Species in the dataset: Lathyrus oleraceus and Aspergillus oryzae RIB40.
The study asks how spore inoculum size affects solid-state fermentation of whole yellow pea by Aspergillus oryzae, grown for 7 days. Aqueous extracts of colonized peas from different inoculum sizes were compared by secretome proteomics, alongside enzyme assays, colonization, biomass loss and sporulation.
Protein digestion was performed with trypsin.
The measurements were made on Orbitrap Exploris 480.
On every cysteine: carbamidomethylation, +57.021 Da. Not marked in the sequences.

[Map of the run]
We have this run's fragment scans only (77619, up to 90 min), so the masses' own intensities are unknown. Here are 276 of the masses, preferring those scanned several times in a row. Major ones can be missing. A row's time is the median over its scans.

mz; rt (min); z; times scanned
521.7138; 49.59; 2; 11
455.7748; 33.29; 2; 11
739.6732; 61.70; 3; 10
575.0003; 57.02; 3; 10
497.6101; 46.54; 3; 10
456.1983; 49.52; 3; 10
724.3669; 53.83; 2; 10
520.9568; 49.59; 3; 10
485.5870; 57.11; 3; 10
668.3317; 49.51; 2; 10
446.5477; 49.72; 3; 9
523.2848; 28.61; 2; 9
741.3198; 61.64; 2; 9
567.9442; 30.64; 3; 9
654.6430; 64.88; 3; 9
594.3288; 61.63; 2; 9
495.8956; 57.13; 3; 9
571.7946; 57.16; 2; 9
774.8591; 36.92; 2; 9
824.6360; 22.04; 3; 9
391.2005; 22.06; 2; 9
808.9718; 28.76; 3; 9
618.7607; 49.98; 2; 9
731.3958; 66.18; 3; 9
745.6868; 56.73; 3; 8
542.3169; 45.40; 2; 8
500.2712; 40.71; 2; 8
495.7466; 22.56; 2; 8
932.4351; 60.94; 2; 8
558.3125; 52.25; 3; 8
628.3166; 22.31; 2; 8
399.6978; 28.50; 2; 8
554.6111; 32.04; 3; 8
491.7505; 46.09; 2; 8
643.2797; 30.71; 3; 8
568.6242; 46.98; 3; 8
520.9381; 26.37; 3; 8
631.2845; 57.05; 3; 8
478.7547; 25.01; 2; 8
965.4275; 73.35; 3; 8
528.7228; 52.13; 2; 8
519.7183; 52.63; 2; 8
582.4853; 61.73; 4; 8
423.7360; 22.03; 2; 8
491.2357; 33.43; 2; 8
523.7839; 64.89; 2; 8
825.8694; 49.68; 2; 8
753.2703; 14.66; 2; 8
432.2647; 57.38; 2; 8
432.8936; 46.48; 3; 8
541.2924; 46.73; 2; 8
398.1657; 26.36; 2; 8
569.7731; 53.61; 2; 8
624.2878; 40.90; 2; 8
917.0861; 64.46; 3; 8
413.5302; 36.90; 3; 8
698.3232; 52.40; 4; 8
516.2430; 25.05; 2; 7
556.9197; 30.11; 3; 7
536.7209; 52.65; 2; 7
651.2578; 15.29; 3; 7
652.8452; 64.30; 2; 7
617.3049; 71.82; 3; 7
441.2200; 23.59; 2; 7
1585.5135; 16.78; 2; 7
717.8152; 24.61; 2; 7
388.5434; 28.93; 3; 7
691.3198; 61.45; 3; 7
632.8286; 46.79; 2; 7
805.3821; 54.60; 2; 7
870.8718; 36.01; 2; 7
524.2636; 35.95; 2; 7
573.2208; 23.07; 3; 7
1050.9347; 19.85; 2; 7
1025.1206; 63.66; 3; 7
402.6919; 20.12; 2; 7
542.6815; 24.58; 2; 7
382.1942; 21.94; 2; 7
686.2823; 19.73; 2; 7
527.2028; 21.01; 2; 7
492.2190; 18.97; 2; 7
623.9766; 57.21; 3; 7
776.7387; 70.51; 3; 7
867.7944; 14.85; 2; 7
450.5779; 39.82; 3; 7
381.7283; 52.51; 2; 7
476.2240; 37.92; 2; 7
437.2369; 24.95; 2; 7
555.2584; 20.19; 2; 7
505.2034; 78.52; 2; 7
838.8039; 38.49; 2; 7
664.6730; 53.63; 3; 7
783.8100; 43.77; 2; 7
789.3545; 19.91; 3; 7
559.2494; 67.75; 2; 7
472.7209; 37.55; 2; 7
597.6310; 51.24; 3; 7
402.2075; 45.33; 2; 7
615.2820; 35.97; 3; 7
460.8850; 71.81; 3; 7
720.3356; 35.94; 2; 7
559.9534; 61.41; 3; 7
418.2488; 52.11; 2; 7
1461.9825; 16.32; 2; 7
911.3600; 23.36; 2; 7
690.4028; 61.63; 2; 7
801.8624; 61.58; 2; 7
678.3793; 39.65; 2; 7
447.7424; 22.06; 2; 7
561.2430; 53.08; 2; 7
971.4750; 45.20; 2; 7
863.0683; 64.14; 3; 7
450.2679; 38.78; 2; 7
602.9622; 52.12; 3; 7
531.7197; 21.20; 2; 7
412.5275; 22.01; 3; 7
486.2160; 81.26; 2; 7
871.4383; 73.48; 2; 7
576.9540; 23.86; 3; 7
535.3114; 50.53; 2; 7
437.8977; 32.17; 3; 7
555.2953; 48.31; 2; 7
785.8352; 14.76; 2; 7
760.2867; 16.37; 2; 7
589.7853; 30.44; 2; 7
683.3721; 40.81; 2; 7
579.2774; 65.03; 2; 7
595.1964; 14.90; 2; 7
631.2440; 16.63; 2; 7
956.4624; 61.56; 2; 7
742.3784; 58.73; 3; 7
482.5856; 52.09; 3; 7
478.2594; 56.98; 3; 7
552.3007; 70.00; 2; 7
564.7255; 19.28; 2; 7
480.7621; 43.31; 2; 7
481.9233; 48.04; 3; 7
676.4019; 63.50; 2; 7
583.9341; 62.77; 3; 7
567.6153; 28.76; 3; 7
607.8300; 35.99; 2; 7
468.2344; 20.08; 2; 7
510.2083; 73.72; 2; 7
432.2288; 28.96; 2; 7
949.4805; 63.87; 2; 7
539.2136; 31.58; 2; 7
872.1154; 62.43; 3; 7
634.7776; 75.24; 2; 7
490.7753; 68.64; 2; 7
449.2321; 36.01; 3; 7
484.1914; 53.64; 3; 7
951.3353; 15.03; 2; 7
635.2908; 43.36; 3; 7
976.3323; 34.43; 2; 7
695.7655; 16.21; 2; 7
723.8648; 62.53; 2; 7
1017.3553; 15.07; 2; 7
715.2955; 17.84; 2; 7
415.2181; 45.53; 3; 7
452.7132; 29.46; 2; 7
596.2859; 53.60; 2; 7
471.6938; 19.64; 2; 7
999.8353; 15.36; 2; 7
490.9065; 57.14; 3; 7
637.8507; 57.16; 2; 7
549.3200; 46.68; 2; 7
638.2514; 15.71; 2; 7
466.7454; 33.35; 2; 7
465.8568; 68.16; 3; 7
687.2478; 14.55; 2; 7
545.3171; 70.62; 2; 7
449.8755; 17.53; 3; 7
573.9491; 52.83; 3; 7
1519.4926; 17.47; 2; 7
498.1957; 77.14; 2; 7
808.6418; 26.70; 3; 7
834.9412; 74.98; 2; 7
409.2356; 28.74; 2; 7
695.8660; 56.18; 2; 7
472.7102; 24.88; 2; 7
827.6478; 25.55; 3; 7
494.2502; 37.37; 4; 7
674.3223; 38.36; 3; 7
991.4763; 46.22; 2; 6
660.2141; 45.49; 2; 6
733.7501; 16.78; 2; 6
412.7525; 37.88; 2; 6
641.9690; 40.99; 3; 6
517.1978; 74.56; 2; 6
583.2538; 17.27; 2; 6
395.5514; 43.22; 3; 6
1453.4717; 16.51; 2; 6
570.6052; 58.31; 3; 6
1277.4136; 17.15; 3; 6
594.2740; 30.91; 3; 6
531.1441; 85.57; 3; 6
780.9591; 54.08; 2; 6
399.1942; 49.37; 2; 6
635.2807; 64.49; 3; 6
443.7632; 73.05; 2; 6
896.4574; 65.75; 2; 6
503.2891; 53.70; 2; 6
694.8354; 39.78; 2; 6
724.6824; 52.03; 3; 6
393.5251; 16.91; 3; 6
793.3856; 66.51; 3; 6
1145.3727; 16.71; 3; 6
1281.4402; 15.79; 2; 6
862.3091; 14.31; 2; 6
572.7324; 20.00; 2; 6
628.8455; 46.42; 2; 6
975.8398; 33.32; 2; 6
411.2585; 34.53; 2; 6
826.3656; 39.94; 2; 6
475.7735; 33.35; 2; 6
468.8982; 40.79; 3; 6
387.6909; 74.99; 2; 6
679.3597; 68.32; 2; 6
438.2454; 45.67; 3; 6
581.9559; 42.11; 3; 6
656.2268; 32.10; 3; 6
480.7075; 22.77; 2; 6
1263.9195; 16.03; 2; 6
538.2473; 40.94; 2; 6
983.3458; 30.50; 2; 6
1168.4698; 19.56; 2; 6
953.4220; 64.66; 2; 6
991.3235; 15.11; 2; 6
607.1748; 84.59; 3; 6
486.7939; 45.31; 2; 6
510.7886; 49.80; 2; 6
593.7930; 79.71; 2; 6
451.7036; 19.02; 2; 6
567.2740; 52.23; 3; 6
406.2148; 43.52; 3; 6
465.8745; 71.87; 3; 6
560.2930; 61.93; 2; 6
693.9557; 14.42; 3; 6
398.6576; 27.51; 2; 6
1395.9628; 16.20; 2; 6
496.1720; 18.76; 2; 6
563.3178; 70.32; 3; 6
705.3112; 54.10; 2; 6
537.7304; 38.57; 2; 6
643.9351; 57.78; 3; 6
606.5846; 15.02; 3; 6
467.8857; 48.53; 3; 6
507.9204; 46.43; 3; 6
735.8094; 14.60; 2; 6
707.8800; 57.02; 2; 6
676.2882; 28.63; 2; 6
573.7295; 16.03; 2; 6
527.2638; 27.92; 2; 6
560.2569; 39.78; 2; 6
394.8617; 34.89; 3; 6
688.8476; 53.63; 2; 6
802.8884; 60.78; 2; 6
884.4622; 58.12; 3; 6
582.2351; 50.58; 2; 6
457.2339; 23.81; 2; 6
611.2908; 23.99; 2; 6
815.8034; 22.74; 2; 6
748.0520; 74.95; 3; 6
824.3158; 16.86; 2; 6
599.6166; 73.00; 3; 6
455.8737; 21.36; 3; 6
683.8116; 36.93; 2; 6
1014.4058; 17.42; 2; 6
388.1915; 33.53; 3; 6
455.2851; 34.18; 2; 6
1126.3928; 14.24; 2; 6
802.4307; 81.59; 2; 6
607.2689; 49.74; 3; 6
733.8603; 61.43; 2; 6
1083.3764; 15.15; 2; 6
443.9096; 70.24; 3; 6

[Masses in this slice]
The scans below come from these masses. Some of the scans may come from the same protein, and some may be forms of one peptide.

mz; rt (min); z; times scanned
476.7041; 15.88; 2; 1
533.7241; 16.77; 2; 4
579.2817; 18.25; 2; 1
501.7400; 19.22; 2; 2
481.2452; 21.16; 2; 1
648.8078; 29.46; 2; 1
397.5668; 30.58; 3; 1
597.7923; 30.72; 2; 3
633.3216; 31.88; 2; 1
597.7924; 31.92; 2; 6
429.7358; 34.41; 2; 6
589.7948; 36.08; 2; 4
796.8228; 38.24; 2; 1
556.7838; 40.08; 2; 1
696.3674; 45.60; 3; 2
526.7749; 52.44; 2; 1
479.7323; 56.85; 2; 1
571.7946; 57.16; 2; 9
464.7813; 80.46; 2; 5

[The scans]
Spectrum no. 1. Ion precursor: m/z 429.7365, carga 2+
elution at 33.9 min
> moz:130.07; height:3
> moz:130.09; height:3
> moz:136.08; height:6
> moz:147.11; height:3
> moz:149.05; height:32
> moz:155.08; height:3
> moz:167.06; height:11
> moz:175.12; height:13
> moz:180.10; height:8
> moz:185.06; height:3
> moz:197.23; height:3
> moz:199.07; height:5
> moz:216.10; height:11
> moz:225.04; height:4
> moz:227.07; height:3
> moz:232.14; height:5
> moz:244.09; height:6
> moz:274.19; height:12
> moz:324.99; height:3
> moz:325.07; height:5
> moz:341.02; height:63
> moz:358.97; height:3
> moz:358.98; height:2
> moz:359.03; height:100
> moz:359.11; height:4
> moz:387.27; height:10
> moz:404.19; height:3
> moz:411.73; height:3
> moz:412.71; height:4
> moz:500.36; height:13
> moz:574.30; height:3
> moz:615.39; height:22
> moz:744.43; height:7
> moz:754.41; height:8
Ranked matches: {"NEDLIVR": 0.99}
From: Formate dehydrogenase (AO090701000046, Q2U9F8)
Assigned peaks: 175.12 y1, 274.19 y2, 387.27 y3, 500.36 y4, 615.39 y5, 744.43 y6, 244.09 b2, 227.07 b2-NH3, 216.10 a2

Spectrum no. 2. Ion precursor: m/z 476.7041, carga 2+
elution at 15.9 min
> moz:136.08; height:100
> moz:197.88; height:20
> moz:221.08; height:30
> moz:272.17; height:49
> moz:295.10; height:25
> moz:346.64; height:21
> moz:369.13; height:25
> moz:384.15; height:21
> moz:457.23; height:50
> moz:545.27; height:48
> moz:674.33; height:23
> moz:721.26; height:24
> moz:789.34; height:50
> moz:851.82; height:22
Ranked matches: {"YDEGSEPR": 0.75}
From: Convicilin (CVCB, P13919, Pisum sativum), if the peptide is right
Assigned peaks: 272.17 y2, 545.27 y5, 789.34 y7, 136.08 imm Y

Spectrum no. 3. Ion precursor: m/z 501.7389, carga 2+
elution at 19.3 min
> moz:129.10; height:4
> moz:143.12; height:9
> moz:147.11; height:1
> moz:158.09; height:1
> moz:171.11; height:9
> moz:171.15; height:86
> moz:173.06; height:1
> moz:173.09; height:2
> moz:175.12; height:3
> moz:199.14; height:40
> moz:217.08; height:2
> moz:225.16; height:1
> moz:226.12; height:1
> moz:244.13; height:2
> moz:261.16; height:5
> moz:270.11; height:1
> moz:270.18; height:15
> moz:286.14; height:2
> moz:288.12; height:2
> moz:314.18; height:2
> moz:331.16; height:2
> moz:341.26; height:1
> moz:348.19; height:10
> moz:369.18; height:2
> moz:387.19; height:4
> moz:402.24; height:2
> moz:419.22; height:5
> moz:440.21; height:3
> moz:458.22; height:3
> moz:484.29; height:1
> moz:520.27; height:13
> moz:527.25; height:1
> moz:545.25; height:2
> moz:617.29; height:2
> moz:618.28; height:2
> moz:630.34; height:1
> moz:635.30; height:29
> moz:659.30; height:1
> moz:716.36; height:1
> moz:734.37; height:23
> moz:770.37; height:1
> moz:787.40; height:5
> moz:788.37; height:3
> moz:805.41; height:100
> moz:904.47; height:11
Ranked matches: {"GDAEEVPGTK": 0.50, "AVDGEEPSAK": 0.05}
More than one peptide fits the precursor and some of the fragments.
From: DNA, SC206 (AO090206000037, Q2PIW4), if the peptide is right
Assigned peaks under the best match: 147.11 y1, 402.24 y4, 630.34 y6, 173.06 b2, 129.10 y1-H2O

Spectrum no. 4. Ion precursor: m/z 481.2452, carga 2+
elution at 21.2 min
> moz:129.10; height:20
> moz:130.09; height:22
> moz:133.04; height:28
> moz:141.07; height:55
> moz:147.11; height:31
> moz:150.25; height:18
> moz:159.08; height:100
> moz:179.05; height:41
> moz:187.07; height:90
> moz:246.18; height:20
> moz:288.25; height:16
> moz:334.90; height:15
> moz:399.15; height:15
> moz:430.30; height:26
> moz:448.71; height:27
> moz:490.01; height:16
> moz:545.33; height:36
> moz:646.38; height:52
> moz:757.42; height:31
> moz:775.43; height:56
Ranked matches: {"GEETDAIVK": 0.99}
From: Convicilin (CVCB, P13919, Pisum sativum)
Assigned peaks: 147.11 y1, 246.18 y2, 430.30 y4, 545.33 y5, 646.38 y6, 775.43 y7, 187.07 b2, 129.10 y1-H2O, 130.09 y1-NH3, 757.42 y7-H2O, 399.15 b4-H2O, 159.08 a2

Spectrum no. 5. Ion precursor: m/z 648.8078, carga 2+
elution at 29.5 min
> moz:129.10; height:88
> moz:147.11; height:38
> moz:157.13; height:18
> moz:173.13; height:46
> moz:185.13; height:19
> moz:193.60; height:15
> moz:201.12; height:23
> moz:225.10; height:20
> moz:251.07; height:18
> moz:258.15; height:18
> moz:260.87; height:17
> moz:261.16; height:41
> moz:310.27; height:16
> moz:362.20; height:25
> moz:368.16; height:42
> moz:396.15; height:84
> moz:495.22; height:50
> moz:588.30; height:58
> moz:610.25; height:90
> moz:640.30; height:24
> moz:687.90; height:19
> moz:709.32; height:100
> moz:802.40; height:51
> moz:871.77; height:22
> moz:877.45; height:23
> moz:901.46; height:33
Ranked matches: {"[+42.0106]-TDHVDVPETNK": 0.99}
From: Ubiquitin carboxyl-terminal hydrolase (AO090001000670, Q2UMP9)
Assigned peaks: 147.11 y1, 261.16 y2, 362.20 y3, 588.30 y5, 802.40 y7, 901.46 y8, 396.15 b3, 495.22 b4, 610.25 b5, 709.32 b6, 129.10 y1-H2O, 368.16 a3, 640.30 parent-NH3(2+)

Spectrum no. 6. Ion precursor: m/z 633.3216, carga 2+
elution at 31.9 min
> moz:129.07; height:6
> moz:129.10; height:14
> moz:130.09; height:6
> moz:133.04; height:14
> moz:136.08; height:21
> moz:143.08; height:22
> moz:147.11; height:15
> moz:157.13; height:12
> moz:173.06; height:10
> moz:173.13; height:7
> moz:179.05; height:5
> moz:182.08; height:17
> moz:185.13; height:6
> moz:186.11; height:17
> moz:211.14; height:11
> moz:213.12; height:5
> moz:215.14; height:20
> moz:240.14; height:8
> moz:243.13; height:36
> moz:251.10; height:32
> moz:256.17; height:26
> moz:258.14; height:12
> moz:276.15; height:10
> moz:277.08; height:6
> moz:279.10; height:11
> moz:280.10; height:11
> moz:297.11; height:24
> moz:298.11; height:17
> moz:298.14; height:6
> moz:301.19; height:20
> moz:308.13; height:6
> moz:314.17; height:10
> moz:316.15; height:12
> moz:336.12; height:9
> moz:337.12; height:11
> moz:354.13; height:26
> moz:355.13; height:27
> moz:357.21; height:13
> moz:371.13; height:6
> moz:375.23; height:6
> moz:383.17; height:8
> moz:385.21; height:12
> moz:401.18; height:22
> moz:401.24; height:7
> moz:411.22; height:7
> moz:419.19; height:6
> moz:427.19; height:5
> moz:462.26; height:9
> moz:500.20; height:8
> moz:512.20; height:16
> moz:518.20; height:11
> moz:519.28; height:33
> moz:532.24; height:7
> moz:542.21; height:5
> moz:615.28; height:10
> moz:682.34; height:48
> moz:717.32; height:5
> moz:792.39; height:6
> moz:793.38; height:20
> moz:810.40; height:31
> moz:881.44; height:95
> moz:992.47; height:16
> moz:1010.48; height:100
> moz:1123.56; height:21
Ranked matches: {"AAIEAQYGSVEK": 0.99}
From: Superoxide dismutase [Mn], mitochondrial (sodB, Q877B6)
Assigned peaks: 147.11 y1, 276.15 y2, 375.23 y3, 462.26 y4, 519.28 y5, 682.34 y6, 810.40 y7, 881.44 y8, 1010.48 y9, 1123.56 y10, 143.08 b2, 256.17 b3, 385.21 b4, 129.10 y1-H2O, 130.09 y1-NH3, 258.14 y2-H2O, 357.21 y3-H2O, 792.39 y7-H2O, 793.38 y7-NH3, 992.47 y9-H2O, 157.13 int. AI-CO, 185.13 int. AI, 215.14 int. IE-CO, 243.13 int. IE, 308.13 int. YGS, 314.17 int. AIE, 316.15 int. SVE, 136.08 imm Y

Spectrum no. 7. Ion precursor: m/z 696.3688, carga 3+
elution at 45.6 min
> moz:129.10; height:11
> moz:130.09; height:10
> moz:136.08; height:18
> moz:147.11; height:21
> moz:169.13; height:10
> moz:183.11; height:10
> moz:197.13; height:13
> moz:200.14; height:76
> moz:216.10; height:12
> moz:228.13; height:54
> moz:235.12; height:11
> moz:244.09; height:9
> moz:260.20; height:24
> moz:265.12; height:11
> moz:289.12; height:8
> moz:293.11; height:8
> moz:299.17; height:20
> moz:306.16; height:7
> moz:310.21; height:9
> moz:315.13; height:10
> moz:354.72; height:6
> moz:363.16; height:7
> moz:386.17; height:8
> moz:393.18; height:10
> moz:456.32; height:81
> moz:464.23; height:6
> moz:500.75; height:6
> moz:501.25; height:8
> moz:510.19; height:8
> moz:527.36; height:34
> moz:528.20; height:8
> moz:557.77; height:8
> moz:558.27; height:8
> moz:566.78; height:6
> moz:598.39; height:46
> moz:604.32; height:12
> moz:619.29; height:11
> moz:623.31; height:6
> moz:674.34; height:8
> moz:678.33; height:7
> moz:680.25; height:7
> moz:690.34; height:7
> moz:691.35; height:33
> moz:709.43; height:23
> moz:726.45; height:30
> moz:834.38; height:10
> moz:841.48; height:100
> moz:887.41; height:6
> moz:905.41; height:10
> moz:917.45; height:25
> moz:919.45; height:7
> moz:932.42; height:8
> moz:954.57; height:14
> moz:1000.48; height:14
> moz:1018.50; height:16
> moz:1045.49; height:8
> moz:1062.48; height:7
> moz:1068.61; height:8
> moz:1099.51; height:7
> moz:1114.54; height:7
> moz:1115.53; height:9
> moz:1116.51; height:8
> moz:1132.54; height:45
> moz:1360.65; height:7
Ranked matches: {"NLAPHASPETNIDQAAPVLK selected as M+1": 0.99}
From: Superoxide dismutase [Mn], mitochondrial (sodB, Q877B6)
Assigned peaks: 147.11 y1, 260.20 y2, 456.32 y4, 527.36 y5, 598.39 y6, 726.45 y7, 841.48 y8, 954.57 y9, 1068.61 y10, 228.13 b2, 299.17 b3, 604.32 b6, 691.35 b7, 917.45 b9, 1018.50 b10, 1132.54 b11, 566.78 b11(2+), 623.31 b12(2+), 1360.65 b13, 129.10 y1-H2O, 130.09 y1-NH3, 709.43 y7-NH3, 674.34 b7-NH3, 1000.48 b10-H2O, 500.75 b10-H2O(2+), 501.25 b10-NH3(2+), 1114.54 b11-H2O, 1115.53 b11-NH3, 557.77 b11-H2O(2+), 558.27 b11-NH3(2+), 200.14 a2, 169.13 int. PV-CO, 197.13 int. PV, 216.10 int. TN, 235.12 int. PH, 244.09 int. DQ, 306.16 int. APH, 310.21 int. PVL, 315.13 int. DQA, 386.17 int. DQAA, 619.29 int. PHASPE

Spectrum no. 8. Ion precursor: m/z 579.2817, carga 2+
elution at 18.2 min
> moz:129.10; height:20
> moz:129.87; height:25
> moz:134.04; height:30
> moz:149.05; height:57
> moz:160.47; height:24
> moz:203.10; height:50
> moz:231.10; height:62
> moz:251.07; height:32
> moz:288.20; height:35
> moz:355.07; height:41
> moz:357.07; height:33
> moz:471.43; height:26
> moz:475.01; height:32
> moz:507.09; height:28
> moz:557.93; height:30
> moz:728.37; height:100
Ranked matches: {"TEAQGGNPDLR": 0.60}
From: Ubiquitin carboxyl-terminal hydrolase (AO090001000670, Q2UMP9), if the peptide is right
Assigned peaks: 288.20 y2, 728.37 y7, 231.10 b2, 203.10 a2

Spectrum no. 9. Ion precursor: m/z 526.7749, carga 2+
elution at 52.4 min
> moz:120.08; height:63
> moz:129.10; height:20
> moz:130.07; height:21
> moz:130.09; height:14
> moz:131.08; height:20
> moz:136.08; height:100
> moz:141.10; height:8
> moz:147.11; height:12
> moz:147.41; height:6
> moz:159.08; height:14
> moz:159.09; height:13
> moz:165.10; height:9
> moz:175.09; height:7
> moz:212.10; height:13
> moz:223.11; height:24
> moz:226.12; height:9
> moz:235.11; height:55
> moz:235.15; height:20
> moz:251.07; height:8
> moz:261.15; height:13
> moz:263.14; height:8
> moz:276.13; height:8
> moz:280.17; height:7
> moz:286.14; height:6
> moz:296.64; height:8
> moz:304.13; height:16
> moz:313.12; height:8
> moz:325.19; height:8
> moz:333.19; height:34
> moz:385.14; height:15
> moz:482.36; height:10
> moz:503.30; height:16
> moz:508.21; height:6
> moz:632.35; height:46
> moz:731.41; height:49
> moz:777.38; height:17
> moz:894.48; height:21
Ranked matches: {"ASYVEGIWK": 0.99}
From: Superoxide dismutase [Mn], mitochondrial (sodB, Q877B6)
Assigned peaks: 147.11 y1, 333.19 y2, 503.30 y4, 632.35 y5, 731.41 y6, 894.48 y7, 159.08 b2, 129.10 y1-H2O, 130.09 y1-NH3, 304.13 b3-H2O, 131.08 a2, 235.15 int. YV-CO, 263.14 int. YV, 286.14 int. VEG, 136.08 imm Y, 159.09 imm W

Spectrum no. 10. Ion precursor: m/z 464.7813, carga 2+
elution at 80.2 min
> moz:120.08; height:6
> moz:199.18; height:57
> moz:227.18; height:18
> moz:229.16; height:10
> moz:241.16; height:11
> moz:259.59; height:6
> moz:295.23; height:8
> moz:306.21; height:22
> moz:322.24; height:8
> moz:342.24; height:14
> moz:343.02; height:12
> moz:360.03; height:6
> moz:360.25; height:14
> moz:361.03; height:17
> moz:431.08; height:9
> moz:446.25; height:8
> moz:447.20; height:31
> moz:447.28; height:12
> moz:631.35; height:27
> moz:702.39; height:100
Ranked matches: none found

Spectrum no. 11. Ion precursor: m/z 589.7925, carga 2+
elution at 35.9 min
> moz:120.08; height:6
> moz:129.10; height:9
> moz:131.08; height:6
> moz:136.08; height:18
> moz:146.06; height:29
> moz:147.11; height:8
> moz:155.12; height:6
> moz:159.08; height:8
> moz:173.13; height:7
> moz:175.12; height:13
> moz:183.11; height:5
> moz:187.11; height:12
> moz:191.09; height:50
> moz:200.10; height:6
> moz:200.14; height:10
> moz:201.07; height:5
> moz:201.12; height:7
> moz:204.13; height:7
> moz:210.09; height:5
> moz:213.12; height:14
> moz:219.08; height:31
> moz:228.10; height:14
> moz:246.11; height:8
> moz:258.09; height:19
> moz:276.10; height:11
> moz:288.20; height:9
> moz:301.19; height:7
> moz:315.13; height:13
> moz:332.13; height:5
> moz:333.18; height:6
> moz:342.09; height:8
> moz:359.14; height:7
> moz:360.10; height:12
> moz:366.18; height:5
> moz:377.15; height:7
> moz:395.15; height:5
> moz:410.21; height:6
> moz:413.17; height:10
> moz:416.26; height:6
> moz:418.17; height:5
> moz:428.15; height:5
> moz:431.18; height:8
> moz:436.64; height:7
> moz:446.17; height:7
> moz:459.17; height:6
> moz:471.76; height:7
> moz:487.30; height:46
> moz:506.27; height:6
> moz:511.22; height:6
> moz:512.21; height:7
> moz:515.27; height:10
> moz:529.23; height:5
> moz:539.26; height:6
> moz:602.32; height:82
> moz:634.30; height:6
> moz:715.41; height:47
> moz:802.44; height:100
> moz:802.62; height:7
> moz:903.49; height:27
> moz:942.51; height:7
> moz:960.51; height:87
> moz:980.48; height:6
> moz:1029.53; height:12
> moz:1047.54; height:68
Ranked matches: {"MSGTSIDAQIR": 0.99}
From: Formate dehydrogenase (AO090701000046, Q2U9F8)
Assigned peaks: 175.12 y1, 288.20 y2, 416.26 y3, 487.30 y4, 602.32 y5, 715.41 y6, 802.44 y7, 903.49 y8, 960.51 y9, 1047.54 y10, 219.08 b2, 276.10 b3, 377.15 b4, 942.51 y9-H2O, 471.76 y9-H2O(2+), 1029.53 y10-H2O, 515.27 y10-H2O(2+), 201.07 b2-H2O, 258.09 b3-H2O, 359.14 b4-H2O, 446.17 b5-H2O, 191.09 a2, 131.08 int. GT-CO, 159.08 int. GT, 173.13 int. SI-CO, 183.11 int. SI-H2O, 200.10 int. AQ, 201.12 int. SI, 228.10 int. SGT-H2O, 246.11 int. SGT, 315.13 int. DAQ

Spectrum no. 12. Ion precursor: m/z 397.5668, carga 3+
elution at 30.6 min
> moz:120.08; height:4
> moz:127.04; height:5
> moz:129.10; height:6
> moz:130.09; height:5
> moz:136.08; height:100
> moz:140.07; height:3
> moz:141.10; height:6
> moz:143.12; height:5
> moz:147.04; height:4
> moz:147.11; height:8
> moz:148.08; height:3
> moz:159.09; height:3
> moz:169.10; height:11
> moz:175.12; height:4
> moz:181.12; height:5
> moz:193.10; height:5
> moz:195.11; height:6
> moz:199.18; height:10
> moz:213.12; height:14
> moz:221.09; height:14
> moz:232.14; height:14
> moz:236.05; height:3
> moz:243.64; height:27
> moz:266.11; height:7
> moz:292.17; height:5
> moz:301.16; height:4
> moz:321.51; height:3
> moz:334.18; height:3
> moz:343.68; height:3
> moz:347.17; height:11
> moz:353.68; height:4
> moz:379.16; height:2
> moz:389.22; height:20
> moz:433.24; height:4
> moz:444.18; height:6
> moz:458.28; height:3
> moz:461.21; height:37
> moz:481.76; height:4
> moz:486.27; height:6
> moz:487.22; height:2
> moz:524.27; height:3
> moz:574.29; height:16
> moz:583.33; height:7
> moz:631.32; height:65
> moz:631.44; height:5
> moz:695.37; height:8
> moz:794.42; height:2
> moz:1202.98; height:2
Ranked matches: unassigned

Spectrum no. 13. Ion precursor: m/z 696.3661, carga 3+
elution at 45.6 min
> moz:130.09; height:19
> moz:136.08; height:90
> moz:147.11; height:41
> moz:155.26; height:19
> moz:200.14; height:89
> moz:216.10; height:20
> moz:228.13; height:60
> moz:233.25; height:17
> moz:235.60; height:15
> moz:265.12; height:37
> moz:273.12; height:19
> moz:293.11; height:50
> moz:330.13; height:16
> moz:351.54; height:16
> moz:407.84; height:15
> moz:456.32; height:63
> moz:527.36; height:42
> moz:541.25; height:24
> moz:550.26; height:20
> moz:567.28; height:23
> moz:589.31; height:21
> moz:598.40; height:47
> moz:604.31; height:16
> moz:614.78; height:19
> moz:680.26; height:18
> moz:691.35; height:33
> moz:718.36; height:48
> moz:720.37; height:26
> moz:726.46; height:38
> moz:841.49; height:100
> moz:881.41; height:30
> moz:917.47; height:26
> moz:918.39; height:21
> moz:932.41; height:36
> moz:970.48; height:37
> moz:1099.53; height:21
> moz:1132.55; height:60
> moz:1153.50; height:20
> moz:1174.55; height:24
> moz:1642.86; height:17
Ranked matches: {"NLAPHASPETNIDQAAPVLK selected as M+1": 0.90, "NLAPHASPETN[+0.9840]IDQAAPVLK": 0.05}
The 1 Da shift has two readings: isotope or deamidation.
From: Superoxide dismutase [Mn], mitochondrial (sodB, Q877B6)
Assigned peaks under the best match: 147.11 y1, 456.32 y4, 527.36 y5, 598.40 y6, 726.46 y7, 841.49 y8, 228.13 b2, 604.31 b6, 691.35 b7, 1132.55 b11, 130.09 y1-NH3, 200.14 a2, 216.10 int. TN

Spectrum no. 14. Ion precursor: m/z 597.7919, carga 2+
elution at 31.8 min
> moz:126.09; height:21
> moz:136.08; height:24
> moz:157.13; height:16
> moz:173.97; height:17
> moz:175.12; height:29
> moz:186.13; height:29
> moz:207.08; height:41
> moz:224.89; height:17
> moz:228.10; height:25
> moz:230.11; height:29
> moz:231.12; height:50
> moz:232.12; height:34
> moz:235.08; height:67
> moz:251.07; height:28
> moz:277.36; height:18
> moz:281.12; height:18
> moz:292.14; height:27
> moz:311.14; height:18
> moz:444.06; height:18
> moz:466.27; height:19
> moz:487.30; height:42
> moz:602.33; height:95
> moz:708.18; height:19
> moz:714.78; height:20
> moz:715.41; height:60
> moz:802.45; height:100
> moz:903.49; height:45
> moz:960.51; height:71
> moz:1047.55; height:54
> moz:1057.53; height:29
Relative to scan 11, this peptide measures about 16.00 Da heavier. The peaks in common include that scan's y1, y4, y5, y6, y7, y8, y9 and y10. Shifted by that mass: scan 11's b2 to 235.08.
Ranked matches: {"M[+15.9949]SGTSIDAQIR": 0.99}
From: Formate dehydrogenase (AO090701000046, Q2U9F8)
Assigned peaks: 175.12 y1, 487.30 y4, 602.33 y5, 715.41 y6, 802.45 y7, 903.49 y8, 960.51 y9, 1047.55 y10, 235.08 b2, 228.10 b3-CH4SO, 207.08 a2

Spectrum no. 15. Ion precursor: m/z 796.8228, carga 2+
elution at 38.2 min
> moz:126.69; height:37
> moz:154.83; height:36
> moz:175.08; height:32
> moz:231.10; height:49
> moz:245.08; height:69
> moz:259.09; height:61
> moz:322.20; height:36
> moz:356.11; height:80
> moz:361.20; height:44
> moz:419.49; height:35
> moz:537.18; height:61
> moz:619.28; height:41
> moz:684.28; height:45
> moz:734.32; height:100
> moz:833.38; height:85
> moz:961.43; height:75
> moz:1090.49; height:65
Ranked matches: {"EEDEEQVDEEWR": 0.99}
From: Convicilin (CVCB, P13919, Pisum sativum)
Assigned peaks: 361.20 y2, 619.28 y4, 734.32 y5, 833.38 y6, 961.43 y7, 1090.49 y8, 259.09 b2, 356.11 b3-H2O, 231.10 a2, 245.08 int. ED

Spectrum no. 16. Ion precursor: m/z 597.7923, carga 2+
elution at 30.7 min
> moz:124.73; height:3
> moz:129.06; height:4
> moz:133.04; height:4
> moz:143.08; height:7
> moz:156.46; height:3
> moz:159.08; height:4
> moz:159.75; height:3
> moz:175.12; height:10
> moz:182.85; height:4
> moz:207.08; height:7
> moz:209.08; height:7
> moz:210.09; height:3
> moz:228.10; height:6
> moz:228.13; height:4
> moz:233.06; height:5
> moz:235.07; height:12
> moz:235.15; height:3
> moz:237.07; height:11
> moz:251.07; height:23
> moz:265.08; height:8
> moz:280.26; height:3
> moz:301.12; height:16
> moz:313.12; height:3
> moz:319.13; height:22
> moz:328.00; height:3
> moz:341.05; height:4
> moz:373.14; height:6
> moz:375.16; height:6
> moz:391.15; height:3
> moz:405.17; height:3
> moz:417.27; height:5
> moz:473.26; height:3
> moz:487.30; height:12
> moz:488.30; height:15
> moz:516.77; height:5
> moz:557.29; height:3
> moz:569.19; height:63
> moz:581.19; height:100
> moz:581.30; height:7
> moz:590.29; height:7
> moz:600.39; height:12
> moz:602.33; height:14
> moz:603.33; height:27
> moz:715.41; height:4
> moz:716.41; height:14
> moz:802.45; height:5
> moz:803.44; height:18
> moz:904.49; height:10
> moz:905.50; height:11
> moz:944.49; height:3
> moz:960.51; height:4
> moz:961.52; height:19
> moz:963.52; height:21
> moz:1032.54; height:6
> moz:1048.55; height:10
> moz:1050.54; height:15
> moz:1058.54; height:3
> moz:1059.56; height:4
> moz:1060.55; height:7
The same precursor as scan 14. The peaks in common include scan 14's b2, y1, y4, y5, y6 and y9.
Ranked matches: {"M[+15.9949]SGTSIDAQIR": 0.90}
From: Formate dehydrogenase (AO090701000046, Q2U9F8)
Assigned peaks: 175.12 y1, 487.30 y4, 602.33 y5, 715.41 y6, 960.51 y9, 235.07 b2, 228.10 b3-CH4SO, 207.08 a2

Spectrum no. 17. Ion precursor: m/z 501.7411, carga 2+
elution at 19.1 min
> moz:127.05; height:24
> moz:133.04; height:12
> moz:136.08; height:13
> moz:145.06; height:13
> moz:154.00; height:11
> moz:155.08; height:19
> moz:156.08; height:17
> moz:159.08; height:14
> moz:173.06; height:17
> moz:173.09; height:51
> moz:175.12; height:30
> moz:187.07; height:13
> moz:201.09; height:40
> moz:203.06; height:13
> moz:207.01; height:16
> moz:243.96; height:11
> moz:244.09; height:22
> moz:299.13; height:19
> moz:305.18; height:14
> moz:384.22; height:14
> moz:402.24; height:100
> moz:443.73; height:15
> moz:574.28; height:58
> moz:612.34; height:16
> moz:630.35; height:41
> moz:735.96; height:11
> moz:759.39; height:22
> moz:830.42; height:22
Ranked matches: {"GDAEEVPGTK": 0.99}
From: DNA, SC206 (AO090206000037, Q2PIW4)
Assigned peaks: 305.18 y3, 402.24 y4, 630.35 y6, 759.39 y7, 830.42 y8, 173.06 b2, 244.09 b3, 384.22 y4-H2O, 612.34 y6-H2O, 145.06 a2, 155.08 int. PG, 159.08 int. GT, 173.09 int. AE-CO, 187.07 int. DA, 201.09 int. AE

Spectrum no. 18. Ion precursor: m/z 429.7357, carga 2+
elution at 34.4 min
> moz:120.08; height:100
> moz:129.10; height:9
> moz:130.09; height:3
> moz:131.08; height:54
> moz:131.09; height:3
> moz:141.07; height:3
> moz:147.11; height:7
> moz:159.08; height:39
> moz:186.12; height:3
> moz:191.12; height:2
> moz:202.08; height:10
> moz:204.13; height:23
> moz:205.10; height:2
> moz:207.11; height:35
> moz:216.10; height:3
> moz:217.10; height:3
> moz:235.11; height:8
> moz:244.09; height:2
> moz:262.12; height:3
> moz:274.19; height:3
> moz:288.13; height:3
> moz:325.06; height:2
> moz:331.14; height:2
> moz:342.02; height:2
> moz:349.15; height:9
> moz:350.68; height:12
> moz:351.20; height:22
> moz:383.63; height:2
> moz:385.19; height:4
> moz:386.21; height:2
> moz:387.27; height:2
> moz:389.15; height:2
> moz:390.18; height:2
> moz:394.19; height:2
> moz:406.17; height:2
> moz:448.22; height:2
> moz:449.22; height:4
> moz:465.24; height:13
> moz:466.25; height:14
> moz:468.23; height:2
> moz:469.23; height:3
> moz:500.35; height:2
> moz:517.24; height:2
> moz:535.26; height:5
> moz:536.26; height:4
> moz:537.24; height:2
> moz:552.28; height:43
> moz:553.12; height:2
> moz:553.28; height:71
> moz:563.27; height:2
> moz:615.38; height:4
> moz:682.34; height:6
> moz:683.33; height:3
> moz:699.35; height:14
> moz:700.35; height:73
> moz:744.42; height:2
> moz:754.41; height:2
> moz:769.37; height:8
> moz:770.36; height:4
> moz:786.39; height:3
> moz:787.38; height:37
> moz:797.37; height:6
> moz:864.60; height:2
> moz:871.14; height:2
The same precursor as scan 1 and at about the same time. Shared peaks include that scan's b2, y2, y3, y4, y5 and y6.
Ranked matches: {"NEDLIVR": 0.90}
From: Formate dehydrogenase (AO090701000046, Q2U9F8)
Assigned peaks: 274.19 y2, 387.27 y3, 500.35 y4, 615.38 y5, 744.42 y6, 244.09 b2, 216.10 a2

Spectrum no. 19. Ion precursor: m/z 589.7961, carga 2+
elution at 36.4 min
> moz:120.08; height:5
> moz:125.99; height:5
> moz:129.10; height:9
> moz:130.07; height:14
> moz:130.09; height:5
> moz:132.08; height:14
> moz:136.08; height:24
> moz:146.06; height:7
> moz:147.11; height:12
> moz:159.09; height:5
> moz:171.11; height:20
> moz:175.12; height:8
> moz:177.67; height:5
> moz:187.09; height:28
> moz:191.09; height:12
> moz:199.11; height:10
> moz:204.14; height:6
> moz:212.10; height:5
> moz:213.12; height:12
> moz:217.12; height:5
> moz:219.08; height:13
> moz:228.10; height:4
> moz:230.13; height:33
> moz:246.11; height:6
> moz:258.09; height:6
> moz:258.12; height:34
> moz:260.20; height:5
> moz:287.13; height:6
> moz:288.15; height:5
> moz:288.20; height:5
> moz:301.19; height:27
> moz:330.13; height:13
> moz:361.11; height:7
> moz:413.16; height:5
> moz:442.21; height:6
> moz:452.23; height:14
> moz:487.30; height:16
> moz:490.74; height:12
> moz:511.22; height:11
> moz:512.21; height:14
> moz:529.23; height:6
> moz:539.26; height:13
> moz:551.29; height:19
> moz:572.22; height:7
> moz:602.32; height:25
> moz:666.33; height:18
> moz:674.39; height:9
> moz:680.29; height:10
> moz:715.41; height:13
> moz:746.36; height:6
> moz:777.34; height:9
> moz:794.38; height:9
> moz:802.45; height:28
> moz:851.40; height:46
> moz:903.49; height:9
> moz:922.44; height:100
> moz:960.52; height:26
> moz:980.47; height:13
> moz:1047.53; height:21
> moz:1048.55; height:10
Same precursor as scan 11 and at about the same time. Recurring here: scan 11's y2, y4, y5, y6, y7, y8, y9 and y10.
Ranked matches: {"MSGTSIDAQIR": 0.99}
From: Formate dehydrogenase (AO090701000046, Q2U9F8)
Assigned peaks: 175.12 y1, 288.20 y2, 487.30 y4, 602.32 y5, 715.41 y6, 802.45 y7, 903.49 y8, 960.52 y9, 1047.53 y10, 219.08 b2, 258.09 b3-H2O, 191.09 a2, 228.10 int. SGT-H2O, 246.11 int. SGT

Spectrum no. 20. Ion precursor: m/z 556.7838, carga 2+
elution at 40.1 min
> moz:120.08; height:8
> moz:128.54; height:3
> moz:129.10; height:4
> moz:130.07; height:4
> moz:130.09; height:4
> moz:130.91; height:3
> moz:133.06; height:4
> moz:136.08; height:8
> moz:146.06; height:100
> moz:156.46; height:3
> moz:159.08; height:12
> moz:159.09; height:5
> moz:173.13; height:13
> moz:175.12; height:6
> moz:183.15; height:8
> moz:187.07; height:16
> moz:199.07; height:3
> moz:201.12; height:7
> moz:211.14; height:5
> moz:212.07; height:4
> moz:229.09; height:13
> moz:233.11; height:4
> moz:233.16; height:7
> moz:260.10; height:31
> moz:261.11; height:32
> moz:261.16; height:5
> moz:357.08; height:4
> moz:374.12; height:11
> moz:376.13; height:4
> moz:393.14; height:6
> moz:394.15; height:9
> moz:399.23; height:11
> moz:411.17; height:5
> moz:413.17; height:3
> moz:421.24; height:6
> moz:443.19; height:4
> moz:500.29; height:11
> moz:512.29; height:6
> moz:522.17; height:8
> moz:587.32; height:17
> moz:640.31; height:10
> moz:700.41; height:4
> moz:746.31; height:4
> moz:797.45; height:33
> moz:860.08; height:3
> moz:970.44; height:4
Ranked matches: {"DAEPLSPIDR": 0.99}
From: Ubiquitin carboxyl-terminal hydrolase (AO090001000670, Q2UMP9)
Assigned peaks: 175.12 y1, 500.29 y4, 587.32 y5, 700.41 y6, 797.45 y7, 399.23 y7(2+), 187.07 b2, 413.17 b4, 159.08 a2

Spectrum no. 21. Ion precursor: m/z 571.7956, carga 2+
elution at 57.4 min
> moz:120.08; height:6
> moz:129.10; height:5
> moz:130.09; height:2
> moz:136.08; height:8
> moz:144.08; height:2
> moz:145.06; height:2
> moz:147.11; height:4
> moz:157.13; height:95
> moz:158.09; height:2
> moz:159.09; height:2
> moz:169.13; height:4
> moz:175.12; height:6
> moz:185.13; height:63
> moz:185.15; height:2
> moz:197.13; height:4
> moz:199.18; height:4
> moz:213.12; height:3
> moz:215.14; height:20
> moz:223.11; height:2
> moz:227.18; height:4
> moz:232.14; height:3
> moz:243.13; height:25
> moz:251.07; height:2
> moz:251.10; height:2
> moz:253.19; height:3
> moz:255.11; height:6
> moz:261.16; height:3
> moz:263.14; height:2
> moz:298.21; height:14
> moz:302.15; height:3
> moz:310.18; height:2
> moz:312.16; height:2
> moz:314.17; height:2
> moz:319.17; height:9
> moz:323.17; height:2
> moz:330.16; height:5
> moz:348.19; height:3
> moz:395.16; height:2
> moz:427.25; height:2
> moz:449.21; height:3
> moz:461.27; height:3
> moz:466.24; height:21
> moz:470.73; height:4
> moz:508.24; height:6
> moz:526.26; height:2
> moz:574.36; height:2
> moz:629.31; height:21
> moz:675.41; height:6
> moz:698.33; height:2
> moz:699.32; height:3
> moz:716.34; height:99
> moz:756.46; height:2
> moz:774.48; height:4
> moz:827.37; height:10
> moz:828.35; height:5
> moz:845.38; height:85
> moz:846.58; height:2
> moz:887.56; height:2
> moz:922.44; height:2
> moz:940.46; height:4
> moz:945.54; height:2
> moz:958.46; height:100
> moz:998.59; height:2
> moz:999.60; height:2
Ranked matches: {"AILESYFSGR": 0.99}
From: Formate dehydrogenase (AO090701000046, Q2U9F8)
Assigned peaks: 175.12 y1, 232.14 y2, 319.17 y3, 466.24 y4, 629.31 y5, 716.34 y6, 845.38 y7, 958.46 y8, 185.13 b2, 298.21 b3, 427.25 b4, 158.09 y1-NH3, 302.15 y3-NH3, 449.21 y4-NH3, 698.33 y6-H2O, 827.37 y7-H2O, 828.35 y7-NH3, 940.46 y8-H2O, 470.73 y8-H2O(2+), 157.13 a2, 145.06 int. SG, 199.18 int. IL-CO, 215.14 int. LE-CO, 223.11 int. SY-CO, 227.18 int. IL, 243.13 int. LE, 251.10 int. SY, 312.16 int. LES-H2O, 330.16 int. LES, 120.08 imm F, 136.08 imm Y

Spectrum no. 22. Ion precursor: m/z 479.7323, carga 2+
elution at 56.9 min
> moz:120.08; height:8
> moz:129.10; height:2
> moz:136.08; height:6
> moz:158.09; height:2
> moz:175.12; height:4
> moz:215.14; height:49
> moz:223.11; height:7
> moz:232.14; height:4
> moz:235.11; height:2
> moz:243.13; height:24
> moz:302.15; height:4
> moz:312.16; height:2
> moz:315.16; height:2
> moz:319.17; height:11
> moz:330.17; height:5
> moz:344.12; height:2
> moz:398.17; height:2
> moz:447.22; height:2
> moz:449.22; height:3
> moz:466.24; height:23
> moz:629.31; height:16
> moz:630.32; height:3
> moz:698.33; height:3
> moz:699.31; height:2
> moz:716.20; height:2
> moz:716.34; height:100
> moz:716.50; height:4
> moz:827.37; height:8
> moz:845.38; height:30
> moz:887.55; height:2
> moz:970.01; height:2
Compared with scan 21, this peptide measures about 184.13 Da lighter. The peaks in common include scan 21's y1, y2, y3, y4, y5, y6 and y7. Moved by the same mass: scan 21's b4 to 243.13 (b2 here).
Ranked matches: {"LESYFSGR": 0.99}
From: Formate dehydrogenase (AO090701000046, Q2U9F8)
Assigned peaks: 175.12 y1, 232.14 y2, 319.17 y3, 466.24 y4, 629.31 y5, 315.16 y5(2+), 716.34 y6, 845.38 y7, 243.13 b2, 330.17 b3, 158.09 y1-NH3, 302.15 y3-NH3, 449.22 y4-NH3, 698.33 y6-H2O, 699.31 y6-NH3, 827.37 y7-H2O, 312.16 b3-H2O, 215.14 a2, 235.11 int. FS, 398.17 int. SYF, 120.08 imm F, 136.08 imm Y

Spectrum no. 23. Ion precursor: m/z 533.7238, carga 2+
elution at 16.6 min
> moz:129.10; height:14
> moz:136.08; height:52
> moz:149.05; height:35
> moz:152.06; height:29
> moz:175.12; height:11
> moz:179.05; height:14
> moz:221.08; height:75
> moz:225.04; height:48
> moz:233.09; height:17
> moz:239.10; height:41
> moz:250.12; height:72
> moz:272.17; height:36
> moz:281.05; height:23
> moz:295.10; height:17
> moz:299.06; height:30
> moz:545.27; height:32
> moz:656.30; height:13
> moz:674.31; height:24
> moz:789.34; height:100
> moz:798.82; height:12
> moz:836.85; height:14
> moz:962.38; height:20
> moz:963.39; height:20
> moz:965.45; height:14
Ranked matches: {"NYDEGSEPR": 0.99}
From: Convicilin (CVCB, P13919, Pisum sativum)
Assigned peaks: 175.12 y1, 272.17 y2, 545.27 y5, 674.31 y6, 789.34 y7, 656.30 y6-H2O, 250.12 a2, 136.08 imm Y

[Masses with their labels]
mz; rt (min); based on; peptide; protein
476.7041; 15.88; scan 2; YDEGSEPR (uncertain); CVCB, if the peptide is right
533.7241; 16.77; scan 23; NYDEGSEPR; CVCB
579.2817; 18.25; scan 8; TEAQGGNPDLR (uncertain); Ubiquitin carboxyl-terminal hydrolase (Q2UMP9), if the peptide is right
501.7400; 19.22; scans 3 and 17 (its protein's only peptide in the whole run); GDAEEVPGTK; DNA, SC206 (Q2PIW4) (rests on one peptide)
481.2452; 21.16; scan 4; GEETDAIVK; CVCB
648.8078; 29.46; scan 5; [+42.0106]-TDHVDVPETNK; Ubiquitin carboxyl-terminal hydrolase (Q2UMP9)
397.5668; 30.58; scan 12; unassigned; -
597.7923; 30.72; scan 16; M[+15.9949]SGTSIDAQIR; Formate dehydrogenase (Q2U9F8)
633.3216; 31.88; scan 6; AAIEAQYGSVEK; sodB
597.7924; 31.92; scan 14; M[+15.9949]SGTSIDAQIR; Formate dehydrogenase (Q2U9F8)
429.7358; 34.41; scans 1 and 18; NEDLIVR; Formate dehydrogenase (Q2U9F8)
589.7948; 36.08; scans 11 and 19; MSGTSIDAQIR; Formate dehydrogenase (Q2U9F8)
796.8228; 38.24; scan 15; EEDEEQVDEEWR; CVCB
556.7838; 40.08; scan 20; DAEPLSPIDR; Ubiquitin carboxyl-terminal hydrolase (Q2UMP9)
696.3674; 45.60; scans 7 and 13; NLAPHASPETNIDQAAPVLK selected as M+1; sodB
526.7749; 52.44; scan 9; ASYVEGIWK; sodB
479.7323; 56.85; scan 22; LESYFSGR; Formate dehydrogenase (Q2U9F8)
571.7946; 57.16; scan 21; AILESYFSGR; Formate dehydrogenase (Q2U9F8)
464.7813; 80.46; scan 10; unassigned; -

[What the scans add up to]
- Scans 1, 11, 14, 16, 18, 19, 21 and 22: 4 peptides of Formate dehydrogenase (AO090701000046, Q2U9F8). These scans cover residues 308-318, 325-334 and 339-345 of its 360 residues.
- Scans 4, 15 and 23: 3 peptides of Convicilin (CVCB, P13919, Pisum sativum). These scans cover residues 30-38, 145-156 and 376-384 of its 386 residues. Scan 2 may belong here too.
- Scans 5 and 20: 2 peptides of Ubiquitin carboxyl-terminal hydrolase (AO090001000670, Q2UMP9). These scans cover residues 2-12 and 135-144 of its 250 residues. Scan 8 may belong here too.
- Scans 6, 7, 9 and 13: 3 peptides of Superoxide dismutase [Mn], mitochondrial (sodB, Q877B6). These scans cover residues 83-114 and 179-187 of its 210 residues.